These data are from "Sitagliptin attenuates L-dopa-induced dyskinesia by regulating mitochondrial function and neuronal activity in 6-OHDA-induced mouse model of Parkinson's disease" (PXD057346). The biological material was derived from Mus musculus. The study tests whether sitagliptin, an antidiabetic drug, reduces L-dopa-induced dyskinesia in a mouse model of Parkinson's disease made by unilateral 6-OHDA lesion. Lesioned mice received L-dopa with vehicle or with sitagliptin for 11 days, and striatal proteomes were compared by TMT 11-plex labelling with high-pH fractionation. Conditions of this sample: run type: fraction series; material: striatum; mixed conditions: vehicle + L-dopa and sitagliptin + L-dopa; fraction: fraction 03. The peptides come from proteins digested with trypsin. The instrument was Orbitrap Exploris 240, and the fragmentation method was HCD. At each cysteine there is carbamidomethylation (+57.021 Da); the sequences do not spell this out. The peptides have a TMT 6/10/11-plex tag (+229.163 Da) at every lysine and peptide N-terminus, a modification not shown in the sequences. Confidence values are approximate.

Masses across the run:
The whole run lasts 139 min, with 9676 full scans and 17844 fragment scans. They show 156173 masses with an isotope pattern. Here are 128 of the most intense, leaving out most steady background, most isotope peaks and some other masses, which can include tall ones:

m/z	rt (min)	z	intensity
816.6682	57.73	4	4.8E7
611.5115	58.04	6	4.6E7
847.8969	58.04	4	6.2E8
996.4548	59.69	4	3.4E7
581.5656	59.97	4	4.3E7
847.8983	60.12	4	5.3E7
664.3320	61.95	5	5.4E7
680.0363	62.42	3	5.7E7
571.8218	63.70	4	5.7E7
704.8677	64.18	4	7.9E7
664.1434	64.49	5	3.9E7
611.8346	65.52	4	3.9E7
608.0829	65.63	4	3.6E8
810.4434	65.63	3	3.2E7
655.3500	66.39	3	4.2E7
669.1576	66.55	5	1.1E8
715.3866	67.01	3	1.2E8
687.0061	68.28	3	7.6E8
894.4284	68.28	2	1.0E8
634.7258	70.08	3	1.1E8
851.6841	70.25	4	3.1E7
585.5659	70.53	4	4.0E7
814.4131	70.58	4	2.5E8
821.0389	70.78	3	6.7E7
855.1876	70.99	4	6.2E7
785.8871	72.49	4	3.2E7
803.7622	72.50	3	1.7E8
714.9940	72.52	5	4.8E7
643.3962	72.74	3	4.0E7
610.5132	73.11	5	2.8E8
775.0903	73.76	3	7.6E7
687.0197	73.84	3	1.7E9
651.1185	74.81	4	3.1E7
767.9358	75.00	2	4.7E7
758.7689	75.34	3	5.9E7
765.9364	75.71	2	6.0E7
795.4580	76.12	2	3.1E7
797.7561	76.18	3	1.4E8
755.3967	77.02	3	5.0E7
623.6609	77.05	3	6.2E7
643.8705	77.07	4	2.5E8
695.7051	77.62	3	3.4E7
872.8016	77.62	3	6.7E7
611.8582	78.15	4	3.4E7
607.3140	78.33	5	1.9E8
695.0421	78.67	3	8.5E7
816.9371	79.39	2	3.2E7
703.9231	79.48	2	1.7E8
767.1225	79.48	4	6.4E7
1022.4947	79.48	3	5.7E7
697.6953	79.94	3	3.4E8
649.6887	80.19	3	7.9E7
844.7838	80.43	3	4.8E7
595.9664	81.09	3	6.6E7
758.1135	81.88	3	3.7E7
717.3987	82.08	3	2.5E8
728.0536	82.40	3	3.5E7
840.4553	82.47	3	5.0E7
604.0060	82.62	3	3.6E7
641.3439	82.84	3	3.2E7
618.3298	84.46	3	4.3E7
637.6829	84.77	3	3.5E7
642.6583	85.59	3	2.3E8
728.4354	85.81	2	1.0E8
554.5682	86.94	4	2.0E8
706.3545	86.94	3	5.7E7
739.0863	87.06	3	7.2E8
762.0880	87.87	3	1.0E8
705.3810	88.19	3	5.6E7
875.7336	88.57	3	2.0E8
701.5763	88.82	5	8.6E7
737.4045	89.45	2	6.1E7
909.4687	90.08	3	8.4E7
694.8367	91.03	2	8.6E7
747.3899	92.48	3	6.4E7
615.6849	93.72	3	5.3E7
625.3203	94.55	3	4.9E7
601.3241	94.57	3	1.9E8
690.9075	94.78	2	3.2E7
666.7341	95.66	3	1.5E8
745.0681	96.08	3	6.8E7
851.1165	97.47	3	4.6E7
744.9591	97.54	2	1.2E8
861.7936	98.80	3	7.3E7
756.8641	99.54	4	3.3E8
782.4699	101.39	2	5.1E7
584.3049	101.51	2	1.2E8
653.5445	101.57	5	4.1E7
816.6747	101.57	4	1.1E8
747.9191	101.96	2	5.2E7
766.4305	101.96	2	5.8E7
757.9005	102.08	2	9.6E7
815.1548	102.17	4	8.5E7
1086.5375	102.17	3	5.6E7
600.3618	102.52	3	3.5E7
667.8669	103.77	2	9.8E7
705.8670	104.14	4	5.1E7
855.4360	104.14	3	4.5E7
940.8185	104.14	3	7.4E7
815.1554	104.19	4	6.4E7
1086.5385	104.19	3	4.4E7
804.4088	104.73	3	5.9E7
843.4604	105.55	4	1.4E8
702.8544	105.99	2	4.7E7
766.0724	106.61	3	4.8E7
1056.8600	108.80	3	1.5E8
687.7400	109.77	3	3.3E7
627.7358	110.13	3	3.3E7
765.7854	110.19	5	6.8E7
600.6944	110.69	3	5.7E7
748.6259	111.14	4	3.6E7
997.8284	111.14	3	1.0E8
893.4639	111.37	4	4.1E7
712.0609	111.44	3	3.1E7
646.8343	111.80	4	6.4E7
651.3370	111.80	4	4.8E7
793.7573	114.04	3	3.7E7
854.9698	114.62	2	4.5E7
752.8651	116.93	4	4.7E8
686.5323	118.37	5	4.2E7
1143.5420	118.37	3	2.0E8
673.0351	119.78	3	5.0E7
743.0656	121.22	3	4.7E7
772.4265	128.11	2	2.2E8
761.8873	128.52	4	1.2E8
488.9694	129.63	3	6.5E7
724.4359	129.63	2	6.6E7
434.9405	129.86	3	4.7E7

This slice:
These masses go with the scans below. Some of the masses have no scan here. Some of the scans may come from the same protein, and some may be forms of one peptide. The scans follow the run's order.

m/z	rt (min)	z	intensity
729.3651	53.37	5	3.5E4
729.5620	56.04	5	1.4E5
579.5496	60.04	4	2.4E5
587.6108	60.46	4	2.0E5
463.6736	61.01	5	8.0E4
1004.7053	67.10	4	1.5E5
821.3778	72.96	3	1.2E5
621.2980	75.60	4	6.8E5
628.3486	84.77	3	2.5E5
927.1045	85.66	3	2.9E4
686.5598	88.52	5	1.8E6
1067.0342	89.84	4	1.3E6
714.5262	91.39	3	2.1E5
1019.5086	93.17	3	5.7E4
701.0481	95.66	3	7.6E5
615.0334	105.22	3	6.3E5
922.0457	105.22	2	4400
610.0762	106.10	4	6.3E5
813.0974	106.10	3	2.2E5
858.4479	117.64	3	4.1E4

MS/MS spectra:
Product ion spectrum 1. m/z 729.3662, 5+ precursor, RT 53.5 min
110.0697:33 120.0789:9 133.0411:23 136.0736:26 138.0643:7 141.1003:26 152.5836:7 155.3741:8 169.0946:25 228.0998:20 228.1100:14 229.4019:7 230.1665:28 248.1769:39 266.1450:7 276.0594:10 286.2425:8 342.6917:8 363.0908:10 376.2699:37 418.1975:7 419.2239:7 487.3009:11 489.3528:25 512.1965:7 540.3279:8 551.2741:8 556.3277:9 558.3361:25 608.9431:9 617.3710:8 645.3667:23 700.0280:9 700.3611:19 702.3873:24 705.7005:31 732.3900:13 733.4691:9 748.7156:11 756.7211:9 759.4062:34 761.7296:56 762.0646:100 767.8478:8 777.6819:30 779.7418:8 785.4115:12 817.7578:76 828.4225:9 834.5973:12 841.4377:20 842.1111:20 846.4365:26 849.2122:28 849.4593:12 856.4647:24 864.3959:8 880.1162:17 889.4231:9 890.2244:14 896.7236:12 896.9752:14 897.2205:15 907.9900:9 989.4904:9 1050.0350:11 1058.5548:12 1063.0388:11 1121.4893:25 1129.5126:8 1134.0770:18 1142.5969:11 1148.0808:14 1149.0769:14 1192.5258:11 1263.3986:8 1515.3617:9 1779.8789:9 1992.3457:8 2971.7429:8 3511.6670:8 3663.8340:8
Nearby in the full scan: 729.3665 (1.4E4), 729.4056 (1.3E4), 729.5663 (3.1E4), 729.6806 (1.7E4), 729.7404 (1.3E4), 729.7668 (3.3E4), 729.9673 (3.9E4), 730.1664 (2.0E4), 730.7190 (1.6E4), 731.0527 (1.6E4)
Labelled peaks:
| m/z | ion |
|---|---|
| 376.27 | y1 +K |
| 489.35 | y2 +I |
| 733.47 | y4 +PF |
| 732.39 | y10^2 |
| 705.70 | y15^3 |
| 761.73 | y17^3 +PA |
| 785.41 | y18^3 +A |
| 817.76 | y19^3 +P |
| 841.44 | y20^3 +A |
| 487.30 | b3 +VAS |
| 558.34 | b4 +A |
| 645.37 | b5 +S |
| 702.39 | b6 +G |
| 759.41 | b7 +G |
| 846.44 | b8 +S |
| 1121.49 | b10 +CD |
| 1192.53 | b11 +A |
| 540.33 | b4-H2O |
| 828.42 | b8-H2O |
| 617.37 | a5 |
| 266.15 | internal PAP |
| 363.09 | internal SCD |
| 110.07 | H immonium |
| 120.08 | F immonium |
| 133.04 | C(cam) immonium |
| 136.07 | Y immonium |
| 230.17 | whole tag |
| 762.06 | y17^3 M+1 |
ID: VASASGGSCDAPAPAPFNHRPGRPYCPFIK (prob. 90%)
From: Drebrin (Dbn1, Q9QXS6)

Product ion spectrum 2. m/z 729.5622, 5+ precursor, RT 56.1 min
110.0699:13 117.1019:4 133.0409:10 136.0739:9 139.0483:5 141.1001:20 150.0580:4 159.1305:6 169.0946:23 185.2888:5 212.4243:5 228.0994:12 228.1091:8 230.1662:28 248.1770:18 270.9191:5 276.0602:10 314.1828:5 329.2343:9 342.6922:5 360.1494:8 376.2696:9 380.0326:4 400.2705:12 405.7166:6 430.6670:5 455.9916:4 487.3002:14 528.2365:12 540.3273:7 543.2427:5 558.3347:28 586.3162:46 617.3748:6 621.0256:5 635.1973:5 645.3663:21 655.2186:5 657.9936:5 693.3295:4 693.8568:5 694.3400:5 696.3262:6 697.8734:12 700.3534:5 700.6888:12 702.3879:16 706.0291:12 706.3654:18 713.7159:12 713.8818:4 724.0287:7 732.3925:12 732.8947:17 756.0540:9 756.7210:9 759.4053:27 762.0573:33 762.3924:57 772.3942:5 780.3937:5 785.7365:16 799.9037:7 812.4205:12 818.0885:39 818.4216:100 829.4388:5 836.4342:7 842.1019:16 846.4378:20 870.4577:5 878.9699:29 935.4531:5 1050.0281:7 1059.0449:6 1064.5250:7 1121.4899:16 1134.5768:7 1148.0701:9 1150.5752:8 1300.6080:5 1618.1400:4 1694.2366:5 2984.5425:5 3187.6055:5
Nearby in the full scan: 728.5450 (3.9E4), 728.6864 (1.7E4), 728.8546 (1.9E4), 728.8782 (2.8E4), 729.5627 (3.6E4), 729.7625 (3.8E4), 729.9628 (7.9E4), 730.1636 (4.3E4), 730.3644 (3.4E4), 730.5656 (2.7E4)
Against scan 1, this peptide measures about 0.98 Da heavier. Shared peaks include scan 1's b4, b5, b6, b7, b8, b10, y1 and y10^2. Moved by the same mass, divided by the ion's charge: that scan's y15^3 to 706.03, y17^3 to 762.06, y18^3 to 785.74, y19^3 to 818.09.
Labelled peaks:
| m/z | ion |
|---|---|
| 376.27 | y1 +K |
| 732.39 | y10^2 |
| 878.97 | y12^2 +HR |
| 586.32 | y12^3 |
| 706.03 | y15^3 +PFN[+0.9840] |
| 762.06 | y17^3 +PA |
| 785.74 | y18^3 +A |
| 818.09 | y19^3 +P |
| 329.23 | b1 +V |
| 400.27 | b2 +A |
| 487.30 | b3 +S |
| 558.33 | b4 +A |
| 645.37 | b5 +S |
| 702.39 | b6 +G |
| 759.41 | b7 +G |
| 846.44 | b8 +S |
| 1121.49 | b10 +CD |
| 870.46 | y12-NH3^2 |
| 1050.03 | y15-NH3^2 |
| 540.33 | b4-H2O |
| 617.37 | a5 |
| 360.15 | internal PFN[+0.9840] |
| 528.24 | internal PAPFN[+0.9840] |
| 110.07 | H immonium |
| 133.04 | C(cam) immonium |
| 136.07 | Y immonium |
| 230.17 | whole tag |
| 706.37 | y15^3 M+1 |
| 732.89 | y10^2 M+1 |
| 762.39 | y17^3 M+1 |
| 818.42 | y19^3 M+1 |
ID: VASASGGSCDAPAPAPFN[+0.9840]HRPGRPYCPFIK (prob. 75%); or VASASGGSCDAPAPAPFNHRPGRPYCPFIK as its M+1 isotope (prob. 15%)
A deamidated peptide is hard to tell from a heavier isotope of the unmodified one.
From: Drebrin (Dbn1, Q9QXS6)

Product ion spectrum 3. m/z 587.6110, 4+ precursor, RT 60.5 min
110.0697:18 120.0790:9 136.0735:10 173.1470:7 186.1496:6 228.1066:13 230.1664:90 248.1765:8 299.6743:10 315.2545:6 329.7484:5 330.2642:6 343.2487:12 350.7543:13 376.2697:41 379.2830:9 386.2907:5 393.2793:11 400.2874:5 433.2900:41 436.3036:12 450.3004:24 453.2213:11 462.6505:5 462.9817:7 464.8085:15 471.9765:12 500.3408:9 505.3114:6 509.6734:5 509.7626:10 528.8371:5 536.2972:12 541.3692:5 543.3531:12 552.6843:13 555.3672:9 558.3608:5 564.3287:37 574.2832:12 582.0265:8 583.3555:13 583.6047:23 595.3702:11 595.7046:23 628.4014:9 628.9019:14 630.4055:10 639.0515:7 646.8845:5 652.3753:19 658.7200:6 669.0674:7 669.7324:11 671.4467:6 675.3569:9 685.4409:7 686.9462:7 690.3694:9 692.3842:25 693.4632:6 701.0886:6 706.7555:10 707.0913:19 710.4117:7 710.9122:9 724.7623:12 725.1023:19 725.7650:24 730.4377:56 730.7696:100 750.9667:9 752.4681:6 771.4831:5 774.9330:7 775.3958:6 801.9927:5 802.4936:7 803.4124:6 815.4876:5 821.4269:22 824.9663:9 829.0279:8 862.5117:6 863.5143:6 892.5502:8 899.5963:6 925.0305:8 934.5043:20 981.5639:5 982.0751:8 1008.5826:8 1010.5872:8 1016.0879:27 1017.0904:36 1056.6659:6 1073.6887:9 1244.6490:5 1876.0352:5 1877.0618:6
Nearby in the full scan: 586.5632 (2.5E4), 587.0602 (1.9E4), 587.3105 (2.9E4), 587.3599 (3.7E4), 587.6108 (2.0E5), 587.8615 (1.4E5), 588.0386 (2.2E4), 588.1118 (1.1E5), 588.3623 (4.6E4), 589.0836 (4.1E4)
Labelled peaks:
| m/z | ion |
|---|---|
| 376.27 | y1 +K |
| 433.29 | y2 +G |
| 564.33 | y3 +M |
| 692.38 | y4 +Q |
| 821.43 | y5 +E |
| 934.50 | y6 +L |
| 710.41 | y8^2 +QK |
| 774.93 | y9^2 +E |
| 669.07 | y11^3 +KV |
| 343.25 | b1 +L |
| 350.75 | b2^2 +K |
| 400.29 | b3^2 +V |
| 464.81 | b4^2 +E |
| 1056.67 | b5 +Q |
| 528.84 | b5^2 |
| 471.98 | b6^3 +K |
| 509.67 | b7^3 +L |
| 552.68 | b8^3 +E |
| 892.55 | b9^2 +Q |
| 595.37 | b9^3 |
| 639.05 | b10^3 +M |
| 675.36 | y4-NH3 |
| 803.41 | y5-H2O |
| 315.25 | a1 |
| 583.36 | prec-NH3^4 |
| 230.17 | whole tag |
| 583.60 | prec-NH3^4 M+1 |
| 595.70 | b9^3 M+1 |
| 710.91 | y8^2 M+1 |
ID: LKVEQKLEQMGK (prob. 99%)
From: Brefeldin A-inhibited guanine nucleotide-exchange protein 3 (Arfgef3, Q3UGY8)

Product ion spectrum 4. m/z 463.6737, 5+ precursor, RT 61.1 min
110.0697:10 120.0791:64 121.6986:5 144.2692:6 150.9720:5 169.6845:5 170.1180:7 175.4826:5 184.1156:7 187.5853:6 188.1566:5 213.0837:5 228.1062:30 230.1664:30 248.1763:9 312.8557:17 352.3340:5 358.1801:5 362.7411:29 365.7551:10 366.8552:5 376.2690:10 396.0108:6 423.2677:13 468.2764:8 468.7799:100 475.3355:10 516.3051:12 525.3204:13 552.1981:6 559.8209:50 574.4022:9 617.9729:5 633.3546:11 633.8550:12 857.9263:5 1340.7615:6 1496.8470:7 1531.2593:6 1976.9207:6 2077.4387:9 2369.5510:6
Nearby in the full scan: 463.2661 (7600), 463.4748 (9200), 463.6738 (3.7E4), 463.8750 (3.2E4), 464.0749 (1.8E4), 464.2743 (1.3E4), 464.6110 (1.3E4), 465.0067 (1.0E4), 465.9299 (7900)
Labelled peaks:
| m/z | ion |
|---|---|
| 376.27 | y1 +K |
| 475.34 | y2 +V |
| 574.40 | y3 +V |
| 365.76 | y4^2 +R |
| 423.27 | y5^2 +D |
| 516.31 | y6^2 +W |
| 559.82 | y7^2 +S |
| 633.35 | y8^2 +F |
| 184.12 | b1^2 +H |
| 362.74 | b2^2 +K |
| 468.78 | b4^2 +PD |
| 312.86 | b4^3 |
| 525.32 | b5^2 +L |
| 633.86 | b7-NH3^2 |
| 213.08 | internal PD |
| 110.07 | H immonium |
| 120.08 | F immonium |
| 230.17 | whole tag |
ID: HKPDLFSWDRVVK (prob. 99%)
From: Utrophin (Utrn, E9Q6R7)

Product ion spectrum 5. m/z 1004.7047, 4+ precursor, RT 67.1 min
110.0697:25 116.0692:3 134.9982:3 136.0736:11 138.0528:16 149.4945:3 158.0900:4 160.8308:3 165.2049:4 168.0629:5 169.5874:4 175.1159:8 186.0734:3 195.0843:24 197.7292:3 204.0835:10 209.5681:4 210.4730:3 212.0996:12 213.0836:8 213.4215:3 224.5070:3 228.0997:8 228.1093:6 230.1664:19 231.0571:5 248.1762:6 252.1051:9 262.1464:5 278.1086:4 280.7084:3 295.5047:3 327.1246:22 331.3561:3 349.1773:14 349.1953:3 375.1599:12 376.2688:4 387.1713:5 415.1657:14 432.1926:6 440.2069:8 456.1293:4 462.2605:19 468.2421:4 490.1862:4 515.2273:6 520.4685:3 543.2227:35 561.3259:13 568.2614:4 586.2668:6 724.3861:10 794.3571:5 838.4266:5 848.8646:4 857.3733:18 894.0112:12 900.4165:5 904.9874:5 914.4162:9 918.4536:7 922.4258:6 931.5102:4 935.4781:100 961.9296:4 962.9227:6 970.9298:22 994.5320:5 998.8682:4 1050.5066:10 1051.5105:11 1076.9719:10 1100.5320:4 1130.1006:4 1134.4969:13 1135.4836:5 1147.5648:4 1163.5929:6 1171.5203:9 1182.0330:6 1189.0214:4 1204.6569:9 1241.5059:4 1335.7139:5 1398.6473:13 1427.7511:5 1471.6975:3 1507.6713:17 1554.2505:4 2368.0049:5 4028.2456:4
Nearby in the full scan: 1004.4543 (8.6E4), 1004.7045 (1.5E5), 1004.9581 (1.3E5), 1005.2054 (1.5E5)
Labelled peaks: no assignments
ID: unknown

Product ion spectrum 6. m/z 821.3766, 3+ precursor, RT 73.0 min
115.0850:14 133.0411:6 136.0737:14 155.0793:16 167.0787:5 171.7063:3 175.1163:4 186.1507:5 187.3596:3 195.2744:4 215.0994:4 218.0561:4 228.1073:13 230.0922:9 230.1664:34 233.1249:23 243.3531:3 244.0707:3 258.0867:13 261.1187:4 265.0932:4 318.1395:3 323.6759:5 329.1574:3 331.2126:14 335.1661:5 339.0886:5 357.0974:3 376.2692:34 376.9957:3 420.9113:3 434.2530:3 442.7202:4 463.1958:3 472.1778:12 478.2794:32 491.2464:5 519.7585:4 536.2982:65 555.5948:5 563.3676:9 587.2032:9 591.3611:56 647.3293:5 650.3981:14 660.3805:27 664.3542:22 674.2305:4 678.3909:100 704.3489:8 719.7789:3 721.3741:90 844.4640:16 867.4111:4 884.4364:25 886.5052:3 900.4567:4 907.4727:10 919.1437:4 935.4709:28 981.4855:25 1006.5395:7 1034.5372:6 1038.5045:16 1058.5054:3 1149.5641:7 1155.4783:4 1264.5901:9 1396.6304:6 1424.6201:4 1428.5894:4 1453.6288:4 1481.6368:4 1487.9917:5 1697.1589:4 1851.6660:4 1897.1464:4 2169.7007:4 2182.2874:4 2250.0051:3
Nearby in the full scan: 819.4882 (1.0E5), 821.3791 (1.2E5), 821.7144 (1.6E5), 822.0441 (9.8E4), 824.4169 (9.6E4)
Labelled peaks:
| m/z | ion |
|---|---|
| 376.27 | y1 +K |
| 536.30 | y2 +C |
| 664.35 | y3 +Q |
| 721.37 | y4 +G |
| 884.44 | y5 +Y |
| 442.72 | y5^2 |
| 981.49 | y6 +P |
| 491.25 | y6^2 |
| 1038.50 | y7 +G |
| 519.76 | y7^2 |
| 1428.59 | y10 +DDC |
| 331.21 | b1 +T |
| 478.28 | b2 +F |
| 591.36 | b3 +L |
| 678.39 | b4 +S |
| 935.47 | b6 +PC |
| 1034.54 | b7 +V |
| 1149.56 | b8 +D |
| 1264.59 | b9 +D |
| 1424.62 | b10 +C |
| 1481.64 | b11 +G |
| 647.33 | y3-NH3 |
| 704.35 | y4-NH3 |
| 867.41 | y5-NH3 |
| 660.38 | b4-H2O |
| 563.37 | a3 |
| 650.40 | a4 |
| 907.47 | a6 |
| 1006.54 | a7 |
| 1396.63 | a10 |
| 155.08 | internal GP |
| 215.10 | internal VD |
| 218.06 | internal CG |
| 230.09 | internal PC-CO |
| 233.12 | internal PY-CO |
| 258.09 | internal PC |
| 261.12 | internal PY |
| 318.14 | internal GPY |
| 472.18 | internal PCVD |
| 587.20 | internal PCVDD |
| 133.04 | C(cam) immonium |
| 136.07 | Y immonium |
| 230.17 | whole tag |
ID: TFLSPCVDDCGPYGQCK (prob. 99%)
From: Transmembrane protein 8B (Tmem8b, B1AWJ5)

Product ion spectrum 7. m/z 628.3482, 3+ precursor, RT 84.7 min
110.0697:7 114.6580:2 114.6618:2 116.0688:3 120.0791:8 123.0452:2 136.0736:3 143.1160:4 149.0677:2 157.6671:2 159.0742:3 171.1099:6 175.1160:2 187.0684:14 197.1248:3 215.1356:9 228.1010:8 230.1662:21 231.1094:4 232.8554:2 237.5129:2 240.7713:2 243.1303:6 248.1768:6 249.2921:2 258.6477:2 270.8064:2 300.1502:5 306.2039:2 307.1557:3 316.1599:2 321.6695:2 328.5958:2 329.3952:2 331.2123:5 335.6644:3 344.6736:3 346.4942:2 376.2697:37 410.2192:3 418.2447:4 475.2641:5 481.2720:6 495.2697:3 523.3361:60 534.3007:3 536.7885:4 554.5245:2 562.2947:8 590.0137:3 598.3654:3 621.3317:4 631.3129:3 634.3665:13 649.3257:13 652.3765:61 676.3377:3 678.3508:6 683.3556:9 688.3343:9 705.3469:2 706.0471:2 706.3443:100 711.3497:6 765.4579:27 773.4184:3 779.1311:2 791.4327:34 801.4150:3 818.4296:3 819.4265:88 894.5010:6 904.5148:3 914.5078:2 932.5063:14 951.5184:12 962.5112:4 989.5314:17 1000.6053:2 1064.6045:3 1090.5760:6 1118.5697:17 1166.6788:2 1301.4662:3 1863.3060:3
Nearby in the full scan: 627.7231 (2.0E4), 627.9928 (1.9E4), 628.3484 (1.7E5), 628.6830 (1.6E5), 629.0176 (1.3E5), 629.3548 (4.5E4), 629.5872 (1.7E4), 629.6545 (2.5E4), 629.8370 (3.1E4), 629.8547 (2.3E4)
Labelled peaks:
| m/z | ion |
|---|---|
| 376.27 | y1 +K |
| 523.34 | y2 +F |
| 652.38 | y3 +E |
| 765.46 | y4 +I |
| 894.50 | y5 +E |
| 951.52 | y6 +G |
| 1064.60 | y7 +L |
| 331.21 | b1 +T |
| 418.24 | b2 +S |
| 475.26 | b3 +G |
| 562.29 | b4 +S |
| 649.33 | b5 +S |
| 706.34 | b6 +G |
| 819.43 | b7 +L |
| 932.51 | b8 +L |
| 989.53 | b9 +G |
| 1118.57 | b10 +E |
| 634.37 | y3-H2O |
| 631.31 | b5-H2O |
| 688.33 | b6-H2O |
| 801.42 | b7-H2O |
| 914.51 | b8-H2O |
| 534.30 | a4 |
| 621.33 | a5 |
| 678.35 | a6 |
| 791.43 | a7 |
| 904.51 | a8 |
| 1090.58 | a10 |
| 143.12 | internal GL-CO |
| 159.07 | internal GE-CO |
| 171.11 | internal GL |
| 187.07 | internal GE |
| 215.14 | internal EI-CO |
| 243.13 | internal EI |
| 300.15 | internal LGE |
| 120.08 | F immonium |
| 230.17 | whole tag |
ID: TSGSSGLLGEIEFK (prob. 99%)
From: Brefeldin A-inhibited guanine nucleotide-exchange protein 3 (Arfgef3, Q3UGY8)

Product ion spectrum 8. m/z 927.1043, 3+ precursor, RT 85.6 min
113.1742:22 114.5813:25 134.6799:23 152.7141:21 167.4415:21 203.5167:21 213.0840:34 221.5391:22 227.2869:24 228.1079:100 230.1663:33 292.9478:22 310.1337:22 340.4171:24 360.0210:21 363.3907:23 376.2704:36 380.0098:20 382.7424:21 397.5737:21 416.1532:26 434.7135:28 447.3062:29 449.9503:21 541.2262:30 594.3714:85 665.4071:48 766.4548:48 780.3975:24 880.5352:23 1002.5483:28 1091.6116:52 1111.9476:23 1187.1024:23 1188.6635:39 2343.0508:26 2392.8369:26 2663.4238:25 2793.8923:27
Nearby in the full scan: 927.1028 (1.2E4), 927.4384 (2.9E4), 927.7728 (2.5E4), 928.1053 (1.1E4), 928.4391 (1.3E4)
Labelled peaks: no assignments
ID: not identified

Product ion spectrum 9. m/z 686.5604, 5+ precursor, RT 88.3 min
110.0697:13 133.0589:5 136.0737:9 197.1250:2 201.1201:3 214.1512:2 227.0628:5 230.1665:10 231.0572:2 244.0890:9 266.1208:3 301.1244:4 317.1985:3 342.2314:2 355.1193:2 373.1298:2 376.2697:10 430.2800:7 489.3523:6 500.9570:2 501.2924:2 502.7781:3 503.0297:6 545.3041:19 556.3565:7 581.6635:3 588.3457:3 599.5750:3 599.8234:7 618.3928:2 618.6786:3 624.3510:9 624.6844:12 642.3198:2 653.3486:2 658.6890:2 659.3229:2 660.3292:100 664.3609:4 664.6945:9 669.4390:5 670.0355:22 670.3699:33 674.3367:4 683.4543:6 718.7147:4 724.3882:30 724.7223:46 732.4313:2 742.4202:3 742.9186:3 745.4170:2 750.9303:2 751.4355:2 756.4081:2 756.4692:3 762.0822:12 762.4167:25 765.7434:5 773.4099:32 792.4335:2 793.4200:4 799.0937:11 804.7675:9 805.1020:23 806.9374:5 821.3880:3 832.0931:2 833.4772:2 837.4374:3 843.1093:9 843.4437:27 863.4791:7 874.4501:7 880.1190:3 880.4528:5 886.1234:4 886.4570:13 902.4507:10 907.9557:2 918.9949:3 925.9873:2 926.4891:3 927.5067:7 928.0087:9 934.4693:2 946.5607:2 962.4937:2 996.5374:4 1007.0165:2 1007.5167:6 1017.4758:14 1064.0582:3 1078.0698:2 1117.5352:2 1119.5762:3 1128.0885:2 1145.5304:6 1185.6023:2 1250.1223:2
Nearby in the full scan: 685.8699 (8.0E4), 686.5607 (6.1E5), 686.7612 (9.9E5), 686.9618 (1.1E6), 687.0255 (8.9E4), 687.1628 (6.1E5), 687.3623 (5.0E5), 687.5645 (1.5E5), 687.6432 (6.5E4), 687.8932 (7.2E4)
Labelled peaks:
| m/z | ion |
|---|---|
| 376.27 | y1 +K |
| 489.35 | y2 +L |
| 618.39 | y3 +E |
| 732.43 | y4 +N |
| 833.48 | y5 +T |
| 946.56 | y6 +L |
| 750.93 | y10^2 |
| 500.96 | y10^3 |
| 581.66 | y12^3 +LE |
| 624.35 | y13^3 +Q |
| 670.04 | y14^3 +H |
| 724.39 | y15^3 +Y |
| 762.08 | y16^3 +L |
| 804.77 | y17^3 +Q |
| 843.11 | y18^3 +D |
| 886.12 | y19^3 +E |
| 317.20 | b1 +S |
| 430.28 | b2 +I |
| 545.30 | b3 +D |
| 660.33 | b4 +D |
| 773.41 | b5 +L |
| 902.45 | b6 +E |
| 1017.48 | b7 +D |
| 1145.53 | b8 +Q |
| 742.42 | y10-NH3^2 |
| 806.94 | y11-NH3^2 |
| 863.48 | y12-NH3^2 |
| 927.51 | y13-NH3^2 |
| 642.32 | b4-H2O |
| 745.42 | a5 |
| 1117.54 | a8 |
| 231.06 | internal DD |
| 244.09 | internal DQ |
| 266.12 | internal HQ |
| 301.12 | internal YH |
| 355.12 | internal EDQ-H2O |
| 373.13 | internal EDQ |
| 110.07 | H immonium |
| 136.07 | Y immonium |
| 230.17 | whole tag |
| 501.29 | y10^3 M+1 |
| 624.68 | y13^3 M+1 |
| 670.37 | y14^3 M+1 |
| 724.72 | y15^3 M+1 |
| 742.92 | y10-NH3^2 M+1 |
| 751.44 | y10^2 M+1 |
| 762.42 | y16^3 M+1 |
| 805.10 | y17^3 M+1 |
| 886.46 | y19^3 M+1 |
| 928.01 | y13-NH3^2 M+1 |
ID: SIDDLEDQLYHQLEQNRRLTNELK (prob. 99%)
From: Tropomyosin 1, alpha (Tpm1, E9Q452)

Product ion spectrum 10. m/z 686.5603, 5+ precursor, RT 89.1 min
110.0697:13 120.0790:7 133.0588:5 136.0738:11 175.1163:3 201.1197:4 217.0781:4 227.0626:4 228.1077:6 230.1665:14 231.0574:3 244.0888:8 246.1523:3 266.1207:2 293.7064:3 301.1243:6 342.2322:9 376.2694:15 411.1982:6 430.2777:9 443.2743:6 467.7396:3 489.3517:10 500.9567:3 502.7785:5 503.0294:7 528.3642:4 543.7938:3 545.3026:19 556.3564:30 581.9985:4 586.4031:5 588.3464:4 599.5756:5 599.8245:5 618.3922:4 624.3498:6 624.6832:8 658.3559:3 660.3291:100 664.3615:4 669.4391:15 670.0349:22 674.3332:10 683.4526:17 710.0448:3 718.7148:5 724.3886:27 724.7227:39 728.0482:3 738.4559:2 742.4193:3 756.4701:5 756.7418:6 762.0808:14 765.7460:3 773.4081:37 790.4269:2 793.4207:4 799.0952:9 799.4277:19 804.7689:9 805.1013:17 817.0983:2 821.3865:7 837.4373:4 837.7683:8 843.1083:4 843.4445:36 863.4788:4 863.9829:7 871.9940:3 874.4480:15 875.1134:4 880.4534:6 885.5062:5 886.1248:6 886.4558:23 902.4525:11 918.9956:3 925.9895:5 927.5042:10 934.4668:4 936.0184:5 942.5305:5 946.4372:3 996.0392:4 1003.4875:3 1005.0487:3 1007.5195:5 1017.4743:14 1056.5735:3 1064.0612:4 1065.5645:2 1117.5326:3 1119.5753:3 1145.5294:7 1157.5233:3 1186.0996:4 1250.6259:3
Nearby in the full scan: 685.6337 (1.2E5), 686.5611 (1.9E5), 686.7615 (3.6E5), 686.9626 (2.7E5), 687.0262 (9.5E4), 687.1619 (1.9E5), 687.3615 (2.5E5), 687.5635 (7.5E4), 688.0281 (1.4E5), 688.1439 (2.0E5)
The same precursor as scan 9. Shared peaks include scan 9's y10^3, y13^3, y14^3, y15^3, y16^3, y17^3, y18^3 and y19^3.
Labelled peaks:
| m/z | ion |
|---|---|
| 376.27 | y1 +K |
| 489.35 | y2 +L |
| 618.39 | y3 +E |
| 500.96 | y10^3 |
| 871.99 | y12^2 +LE |
| 936.02 | y13^2 +Q |
| 624.35 | y13^3 |
| 670.03 | y14^3 +H |
| 724.39 | y15^3 +Y |
| 762.08 | y16^3 +L |
| 804.77 | y17^3 +Q |
| 843.11 | y18^3 +D |
| 886.12 | y19^3 +E |
| 430.28 | b2 +SI |
| 545.30 | b3 +D |
| 660.33 | b4 +D |
| 773.41 | b5 +L |
| 902.45 | b6 +E |
| 1017.47 | b7 +D |
| 1145.53 | b8 +Q |
| 742.42 | y10-NH3^2 |
| 863.48 | y12-NH3^2 |
| 927.50 | y13-NH3^2 |
| 996.04 | y14-NH3^2 |
| 1117.53 | a8 |
| 110.07 | H immonium |
| 136.07 | Y immonium |
| 230.17 | whole tag |
| 624.68 | y13^3 M+1 |
| 724.72 | y15^3 M+1 |
| 805.10 | y17^3 M+1 |
| 863.98 | y12-NH3^2 M+1 |
ID: SIDDLEDQLYHQLEQNRRLTNELK (prob. 99%)
From: Tropomyosin 1, alpha (Tpm1, E9Q452)

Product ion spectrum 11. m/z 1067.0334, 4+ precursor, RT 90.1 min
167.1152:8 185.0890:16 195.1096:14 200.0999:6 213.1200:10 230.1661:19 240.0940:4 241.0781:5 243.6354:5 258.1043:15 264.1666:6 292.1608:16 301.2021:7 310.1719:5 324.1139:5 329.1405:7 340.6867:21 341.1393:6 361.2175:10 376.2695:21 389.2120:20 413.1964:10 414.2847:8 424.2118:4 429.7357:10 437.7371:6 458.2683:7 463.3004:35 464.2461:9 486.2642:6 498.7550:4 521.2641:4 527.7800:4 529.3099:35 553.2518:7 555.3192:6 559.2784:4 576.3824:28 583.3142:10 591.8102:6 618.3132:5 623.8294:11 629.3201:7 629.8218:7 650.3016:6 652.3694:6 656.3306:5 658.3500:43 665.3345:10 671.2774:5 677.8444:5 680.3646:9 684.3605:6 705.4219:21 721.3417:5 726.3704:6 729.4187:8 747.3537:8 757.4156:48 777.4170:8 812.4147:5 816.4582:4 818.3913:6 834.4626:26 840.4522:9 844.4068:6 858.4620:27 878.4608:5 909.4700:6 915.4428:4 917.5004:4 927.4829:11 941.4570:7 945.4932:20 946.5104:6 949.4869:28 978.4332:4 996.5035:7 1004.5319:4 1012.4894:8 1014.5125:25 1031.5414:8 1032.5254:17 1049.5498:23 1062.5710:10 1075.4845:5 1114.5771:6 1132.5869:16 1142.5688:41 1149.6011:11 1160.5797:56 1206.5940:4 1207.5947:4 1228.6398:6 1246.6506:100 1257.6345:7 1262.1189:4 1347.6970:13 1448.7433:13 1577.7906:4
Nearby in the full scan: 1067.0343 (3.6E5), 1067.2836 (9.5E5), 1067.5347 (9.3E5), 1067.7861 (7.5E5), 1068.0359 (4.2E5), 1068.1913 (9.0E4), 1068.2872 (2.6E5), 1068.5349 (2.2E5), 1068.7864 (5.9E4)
Labelled peaks:
| m/z | ion |
|---|---|
| 376.27 | y1 +K |
| 463.30 | y2 +S |
| 576.38 | y3 +L |
| 705.42 | y4 +E |
| 834.46 | y5 +E |
| 949.49 | y6 +D |
| 1062.57 | y7 +L |
| 1149.60 | y8 +S |
| 1246.65 | y9 +P |
| 623.83 | y9^2 |
| 1347.70 | y10 +T |
| 1448.74 | y11 +T |
| 1577.79 | y12 +E |
| 1262.12 | y21^2 |
| 301.20 | b1 +A |
| 414.28 | b2 +L |
| 529.31 | b3 +D |
| 658.35 | b4 +E |
| 757.42 | b5 +V |
| 858.46 | b6 +T |
| 945.49 | b7 +S |
| 1032.53 | b8 +S |
| 1160.58 | b9 +Q |
| 1257.63 | b10 +P |
| 816.46 | y5-H2O |
| 1228.64 | y9-H2O |
| 840.45 | b6-H2O |
| 927.48 | b7-H2O |
| 1014.51 | b8-H2O |
| 1142.57 | b9-H2O |
| 729.42 | a5 |
| 917.50 | a7 |
| 1004.53 | a8 |
| 1132.59 | a9 |
| 167.12 | internal PP-CO |
| 185.09 | internal PS |
| 195.11 | internal PP |
| 200.10 | internal AQ |
| 240.09 | internal QE-H2O |
| 258.10 | internal QE |
| 292.16 | internal PPP |
| 329.14 | internal QEA |
| 389.21 | internal PPPP |
| 413.20 | internal PSLD |
| 424.21 | internal PPTQ |
| 486.26 | internal PPPPP |
| 521.26 | internal PPPTQ |
| 553.25 | internal PPTQE |
| 583.31 | internal PPPPPP |
| 618.31 | internal PPPPTQ |
| 650.30 | internal PPPTQE |
| 671.28 | internal PSLDEE |
| 230.17 | whole tag |
ID: ALDEVTSSQPPPPPPPPPPTQEAQETTPSLDEELSK (prob. 99%)
From: Drebrin (Dbn1, Q9QXS6)

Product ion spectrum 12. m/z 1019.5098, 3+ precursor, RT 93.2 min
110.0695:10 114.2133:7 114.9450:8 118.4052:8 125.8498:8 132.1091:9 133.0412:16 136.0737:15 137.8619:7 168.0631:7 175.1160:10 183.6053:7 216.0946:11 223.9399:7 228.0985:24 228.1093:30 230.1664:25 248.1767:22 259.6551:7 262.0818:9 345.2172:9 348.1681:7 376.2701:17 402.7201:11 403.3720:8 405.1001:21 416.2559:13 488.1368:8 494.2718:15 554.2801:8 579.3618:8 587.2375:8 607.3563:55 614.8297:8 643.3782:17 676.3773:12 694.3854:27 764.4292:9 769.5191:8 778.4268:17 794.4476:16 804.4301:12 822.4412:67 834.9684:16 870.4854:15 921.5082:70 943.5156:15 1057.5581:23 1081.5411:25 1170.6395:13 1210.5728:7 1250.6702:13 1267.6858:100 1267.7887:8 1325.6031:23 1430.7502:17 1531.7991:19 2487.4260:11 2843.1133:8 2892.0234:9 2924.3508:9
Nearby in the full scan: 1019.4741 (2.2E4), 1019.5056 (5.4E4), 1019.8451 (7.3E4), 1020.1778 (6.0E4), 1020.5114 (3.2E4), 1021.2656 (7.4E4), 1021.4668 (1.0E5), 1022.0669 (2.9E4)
Labelled peaks:
| m/z | ion |
|---|---|
| 175.12 | y1 +R |
| 345.22 | y3 +GL |
| 416.26 | y4 +A |
| 643.38 | y6 +QV |
| 943.52 | y9 +SNV |
| 1057.56 | y10 +N |
| 1170.64 | y11 +L |
| 1267.69 | y12 +P |
| 1430.75 | y13 +Y |
| 1531.80 | y14 +T |
| 494.27 | b2 +TY |
| 607.36 | b3 +L |
| 694.39 | b4 +S |
| 822.44 | b5 +Q |
| 921.51 | b6 +V |
| 1081.54 | b7 +C |
| 1210.57 | b8 +E |
| 1325.60 | b9 +D |
| 1250.67 | y12-NH3 |
| 676.38 | b4-H2O |
| 804.43 | b5-H2O |
| 579.36 | a3 |
| 794.45 | a5 |
| 216.09 | internal SQ |
| 405.10 | internal CED |
| 133.04 | C(cam) immonium |
| 136.07 | Y immonium |
| 230.17 | whole tag |
ID: TYLSQVCEDTVTYPLNSNVQVAGLR (prob. 99%)
From: Armadillo repeat containing, X-linked 4 (Armcx4, E9PWM3)

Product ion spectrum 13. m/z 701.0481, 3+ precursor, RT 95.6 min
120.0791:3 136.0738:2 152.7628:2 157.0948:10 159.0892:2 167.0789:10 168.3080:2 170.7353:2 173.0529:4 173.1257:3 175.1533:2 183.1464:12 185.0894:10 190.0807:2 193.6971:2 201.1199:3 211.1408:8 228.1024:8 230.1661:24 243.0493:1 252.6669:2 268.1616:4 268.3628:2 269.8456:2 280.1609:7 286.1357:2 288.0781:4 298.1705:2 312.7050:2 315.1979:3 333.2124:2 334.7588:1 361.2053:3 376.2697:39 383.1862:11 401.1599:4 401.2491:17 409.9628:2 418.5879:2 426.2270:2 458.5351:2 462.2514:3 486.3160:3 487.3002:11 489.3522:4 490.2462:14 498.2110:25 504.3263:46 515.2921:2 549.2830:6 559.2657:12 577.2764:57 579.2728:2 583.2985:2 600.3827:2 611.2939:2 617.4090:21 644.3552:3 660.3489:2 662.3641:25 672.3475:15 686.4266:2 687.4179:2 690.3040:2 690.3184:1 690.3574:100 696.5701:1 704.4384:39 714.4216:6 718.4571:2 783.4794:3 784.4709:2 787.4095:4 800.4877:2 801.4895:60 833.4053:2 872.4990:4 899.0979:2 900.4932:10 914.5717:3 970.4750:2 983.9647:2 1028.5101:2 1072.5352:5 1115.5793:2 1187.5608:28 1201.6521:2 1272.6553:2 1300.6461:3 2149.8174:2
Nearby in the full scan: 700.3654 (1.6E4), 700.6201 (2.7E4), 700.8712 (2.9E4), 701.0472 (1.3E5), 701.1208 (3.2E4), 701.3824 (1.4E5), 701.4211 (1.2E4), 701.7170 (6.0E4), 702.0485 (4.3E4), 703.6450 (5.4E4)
Labelled peaks:
| m/z | ion |
|---|---|
| 376.27 | y1 +K |
| 504.33 | y2 +Q |
| 252.67 | y2^2 |
| 617.41 | y3 +L |
| 704.44 | y4 +S |
| 801.49 | y5 +P |
| 401.25 | y5^2 |
| 914.57 | y6 +L |
| 1201.65 | y9 +GDD |
| 361.21 | b1 +M |
| 490.25 | b2 +E |
| 577.28 | b3 +S |
| 690.36 | b4 +L |
| 787.41 | b5 +P |
| 900.49 | b6 +L |
| 1072.54 | b8 +GD |
| 1187.56 | b9 +D |
| 1300.65 | b10 +L |
| 486.32 | y2-H2O |
| 487.30 | y2-NH3 |
| 600.38 | y3-NH3 |
| 686.43 | y4-H2O |
| 687.42 | y4-NH3 |
| 783.48 | y5-H2O |
| 784.47 | y5-NH3 |
| 559.27 | b3-H2O |
| 672.35 | b4-H2O |
| 333.21 | a1 |
| 462.25 | a2 |
| 549.28 | a3 |
| 662.36 | a4 |
| 872.50 | a6 |
| 1272.66 | a10 |
| 157.09 | internal PS-CO |
| 167.08 | internal PS-H2O |
| 173.05 | internal GD |
| 173.13 | internal SL-CO |
| 183.15 | internal LP-CO |
| 185.09 | internal PS |
| 201.12 | internal SL |
| 211.14 | internal LP |
| 268.16 | internal PLG |
| 280.16 | internal SLP-H2O |
| 286.14 | internal LGD |
| 288.08 | internal GDD |
| 298.17 | internal SLP |
| 383.19 | internal PLGD |
| 401.16 | internal LGDD |
| 426.23 | internal PSLQ |
| 498.21 | internal PLGDD |
| 611.29 | internal PLGDDL |
| 230.17 | whole tag |
ID: MESLPLGDDLPSLQK (prob. 99%)
From: Utrophin (Utrn, E9Q6R7)

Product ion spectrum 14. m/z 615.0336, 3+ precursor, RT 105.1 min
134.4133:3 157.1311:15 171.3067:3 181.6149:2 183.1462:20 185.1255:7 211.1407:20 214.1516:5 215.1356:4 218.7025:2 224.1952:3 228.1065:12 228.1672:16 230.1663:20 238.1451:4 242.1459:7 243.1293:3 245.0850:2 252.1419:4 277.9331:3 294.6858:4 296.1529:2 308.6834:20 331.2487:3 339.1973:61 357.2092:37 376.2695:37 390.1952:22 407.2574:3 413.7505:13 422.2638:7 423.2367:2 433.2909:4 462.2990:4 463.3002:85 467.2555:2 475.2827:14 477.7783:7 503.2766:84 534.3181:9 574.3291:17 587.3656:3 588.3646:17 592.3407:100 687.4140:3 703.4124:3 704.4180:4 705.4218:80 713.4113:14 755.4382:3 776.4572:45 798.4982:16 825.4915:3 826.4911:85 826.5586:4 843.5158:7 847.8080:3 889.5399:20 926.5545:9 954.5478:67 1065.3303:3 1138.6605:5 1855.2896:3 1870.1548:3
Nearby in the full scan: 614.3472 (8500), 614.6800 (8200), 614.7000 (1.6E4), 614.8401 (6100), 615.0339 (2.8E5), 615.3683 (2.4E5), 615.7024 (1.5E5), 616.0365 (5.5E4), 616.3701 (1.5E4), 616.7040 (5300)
Labelled peaks:
| m/z | ion |
|---|---|
| 376.27 | y1 +K |
| 463.30 | y2 +S |
| 592.34 | y3 +E |
| 705.42 | y4 +L |
| 776.46 | y5 +A |
| 889.54 | y6 +L |
| 390.20 | b1 +C |
| 503.28 | b2 +L |
| 713.41 | b4 +LP |
| 826.49 | b5 +L |
| 954.55 | b6 +Q |
| 1138.66 | b8 +LA |
| 574.33 | y3-H2O |
| 687.41 | y4-H2O |
| 475.28 | a2 |
| 588.36 | a3 |
| 798.50 | a5 |
| 926.55 | a6 |
| 157.13 | internal LA-CO |
| 183.15 | internal LP-CO |
| 185.13 | internal LA |
| 211.14 | internal LP |
| 214.15 | internal LQ-CO |
| 215.14 | internal LE-CO |
| 242.15 | internal LQ |
| 243.13 | internal LE |
| 339.20 | internal PLQ |
| 230.17 | whole tag |
ID: CLLPLQLALESK (prob. 99%)
From: Brefeldin A-inhibited guanine nucleotide-exchange protein 3 (Arfgef3, Q3UGY8)

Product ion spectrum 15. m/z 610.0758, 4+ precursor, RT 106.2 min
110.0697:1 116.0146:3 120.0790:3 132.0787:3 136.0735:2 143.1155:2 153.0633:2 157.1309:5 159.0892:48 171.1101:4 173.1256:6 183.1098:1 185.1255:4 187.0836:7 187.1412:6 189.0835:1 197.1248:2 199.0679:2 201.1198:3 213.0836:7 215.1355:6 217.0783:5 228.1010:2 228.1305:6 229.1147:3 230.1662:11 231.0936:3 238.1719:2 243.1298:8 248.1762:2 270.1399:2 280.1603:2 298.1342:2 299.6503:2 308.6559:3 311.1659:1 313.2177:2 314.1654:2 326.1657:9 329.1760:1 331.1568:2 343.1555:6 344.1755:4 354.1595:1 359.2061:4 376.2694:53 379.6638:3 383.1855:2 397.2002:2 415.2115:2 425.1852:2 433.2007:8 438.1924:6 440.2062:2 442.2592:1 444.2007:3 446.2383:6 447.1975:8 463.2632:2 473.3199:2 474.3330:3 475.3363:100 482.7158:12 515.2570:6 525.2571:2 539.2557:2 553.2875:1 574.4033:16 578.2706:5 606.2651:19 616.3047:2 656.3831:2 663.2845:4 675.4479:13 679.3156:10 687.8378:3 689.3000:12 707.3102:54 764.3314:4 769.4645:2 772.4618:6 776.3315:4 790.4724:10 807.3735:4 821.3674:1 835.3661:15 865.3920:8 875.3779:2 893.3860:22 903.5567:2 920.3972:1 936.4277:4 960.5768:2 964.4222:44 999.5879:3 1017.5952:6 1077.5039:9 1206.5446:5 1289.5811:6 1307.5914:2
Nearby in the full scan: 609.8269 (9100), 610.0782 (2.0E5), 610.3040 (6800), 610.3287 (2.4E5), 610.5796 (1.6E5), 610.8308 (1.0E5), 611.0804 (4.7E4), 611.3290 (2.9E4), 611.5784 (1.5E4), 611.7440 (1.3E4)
Labelled peaks:
| m/z | ion |
|---|---|
| 376.27 | y1 +K |
| 475.34 | y2 +V |
| 238.17 | y2^2 |
| 574.40 | y3 +V |
| 675.45 | y4 +T |
| 790.47 | y5 +D |
| 903.56 | y6 +L |
| 960.58 | y7 +G |
| 1017.60 | y8 +G |
| 359.21 | b1 +E |
| 446.24 | b2 +S |
| 606.27 | b3 +C |
| 707.31 | b4 +T |
| 893.39 | b5 +W |
| 964.42 | b6 +A |
| 1077.50 | b7 +L |
| 1206.54 | b8 +E |
| 1307.59 | b9 +T |
| 772.46 | y5-H2O |
| 999.59 | y8-H2O |
| 689.30 | b4-H2O |
| 875.38 | b5-H2O |
| 1289.58 | b9-H2O |
| 578.27 | a3 |
| 679.32 | a4 |
| 865.39 | a5 |
| 936.43 | a6 |
| 143.12 | internal LG-CO |
| 157.13 | internal AL-CO |
| 171.11 | internal LG |
| 173.13 | internal TV-CO |
| 183.11 | internal TV-H2O |
| 185.13 | internal AL |
| 187.14 | internal TL-CO |
| 189.08 | internal DT-CO |
| 197.12 | internal TL-H2O |
| 199.07 | internal DT-H2O |
| 201.12 | internal TV |
| 213.08 | internal ET-H2O |
| 215.14 | internal TL |
| 217.08 | internal DT |
| 228.13 | internal LGG |
| 229.11 | internal LD |
| 231.09 | internal ET |
| 243.13 | internal LE |
| 314.17 | internal ALE |
| 326.17 | internal LET-H2O |
| 329.18 | internal TLGG |
| 343.16 | internal GGLD |
| 344.18 | internal LET |
| 415.21 | internal ALET |
| 159.09 | W immonium |
| 230.17 | whole tag |
ID: ESCTWALETLGGLDTVVK (prob. 99%)
From: Brefeldin A-inhibited guanine nucleotide-exchange protein 3 (Arfgef3, Q3UGY8)

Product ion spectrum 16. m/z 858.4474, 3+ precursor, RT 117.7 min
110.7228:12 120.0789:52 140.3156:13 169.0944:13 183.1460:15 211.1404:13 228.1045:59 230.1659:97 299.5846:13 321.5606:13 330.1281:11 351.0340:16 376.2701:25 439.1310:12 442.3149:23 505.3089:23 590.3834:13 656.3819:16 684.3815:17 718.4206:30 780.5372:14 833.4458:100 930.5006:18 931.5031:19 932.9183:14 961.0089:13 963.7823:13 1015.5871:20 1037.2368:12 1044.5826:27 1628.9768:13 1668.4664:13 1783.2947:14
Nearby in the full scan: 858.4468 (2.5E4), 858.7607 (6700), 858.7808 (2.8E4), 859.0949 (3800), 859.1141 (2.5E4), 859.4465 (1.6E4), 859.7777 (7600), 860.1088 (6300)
Labelled peaks:
| m/z | ion |
|---|---|
| 376.27 | y1 +K |
| 718.42 | y5 |
| 833.45 | y6 +D |
| 931.50 | b6 |
| 1044.58 | b7 +L |
| 230.17 | whole tag |
ID: LIVM[+15.9949]DNLGPEQERDTGSPK (prob. 90%)
From: MKIAA0545 protein (Sipa1l3, Q6A050)

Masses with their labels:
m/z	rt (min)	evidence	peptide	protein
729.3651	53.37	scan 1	VASASGGSCDAPAPAPFNHRPGRPYCPFIK	Dbn1
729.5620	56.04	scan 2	VASASGGSCDAPAPAPFN[+0.9840]HRPGRPYCPFIK (uncertain)	Dbn1
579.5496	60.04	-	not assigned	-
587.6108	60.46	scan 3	LKVEQKLEQMGK	Arfgef3
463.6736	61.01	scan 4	HKPDLFSWDRVVK	Utrn
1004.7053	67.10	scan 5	not assigned	-
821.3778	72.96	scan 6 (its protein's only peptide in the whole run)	TFLSPCVDDCGPYGQCK	Tmem8b (rests on one peptide)
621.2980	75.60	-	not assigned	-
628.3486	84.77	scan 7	TSGSSGLLGEIEFK	Arfgef3
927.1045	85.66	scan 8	not assigned	-
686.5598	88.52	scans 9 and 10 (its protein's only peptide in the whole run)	SIDDLEDQLYHQLEQNRRLTNELK	Tpm1 (rests on one peptide)
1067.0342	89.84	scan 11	ALDEVTSSQPPPPPPPPPPTQEAQETTPSLDEELSK	Dbn1
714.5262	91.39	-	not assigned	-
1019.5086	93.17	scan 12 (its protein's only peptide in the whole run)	TYLSQVCEDTVTYPLNSNVQVAGLR	Armcx4 (rests on one peptide)
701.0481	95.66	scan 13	MESLPLGDDLPSLQK	Utrn
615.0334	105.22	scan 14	CLLPLQLALESK	Arfgef3
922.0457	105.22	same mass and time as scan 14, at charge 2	CLLPLQLALESK	Arfgef3
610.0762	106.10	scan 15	ESCTWALETLGGLDTVVK	Arfgef3
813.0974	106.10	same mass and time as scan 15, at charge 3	ESCTWALETLGGLDTVVK	Arfgef3
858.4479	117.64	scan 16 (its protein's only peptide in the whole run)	LIVM[+15.9949]DNLGPEQERDTGSPK	Sipa1l3 (rests on one peptide)

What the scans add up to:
- Scans 1, 2 and 11: 2 peptides of Drebrin (Dbn1, Q9QXS6). These scans cover residues 300-329 and 403-438 of its 706 residues.
- Scans 3, 7, 14 and 15: 4 peptides of Brefeldin A-inhibited guanine nucleotide-exchange protein 3 (Arfgef3, Q3UGY8). These scans cover residues 22-39, 49-60, 964-975 and 1042-1055 of its 2170 residues.
- Scans 4 and 13: 2 peptides of Utrophin (Utrn, E9Q6R7). These scans cover residues 192-204 and 444-458 of its 3430 residues.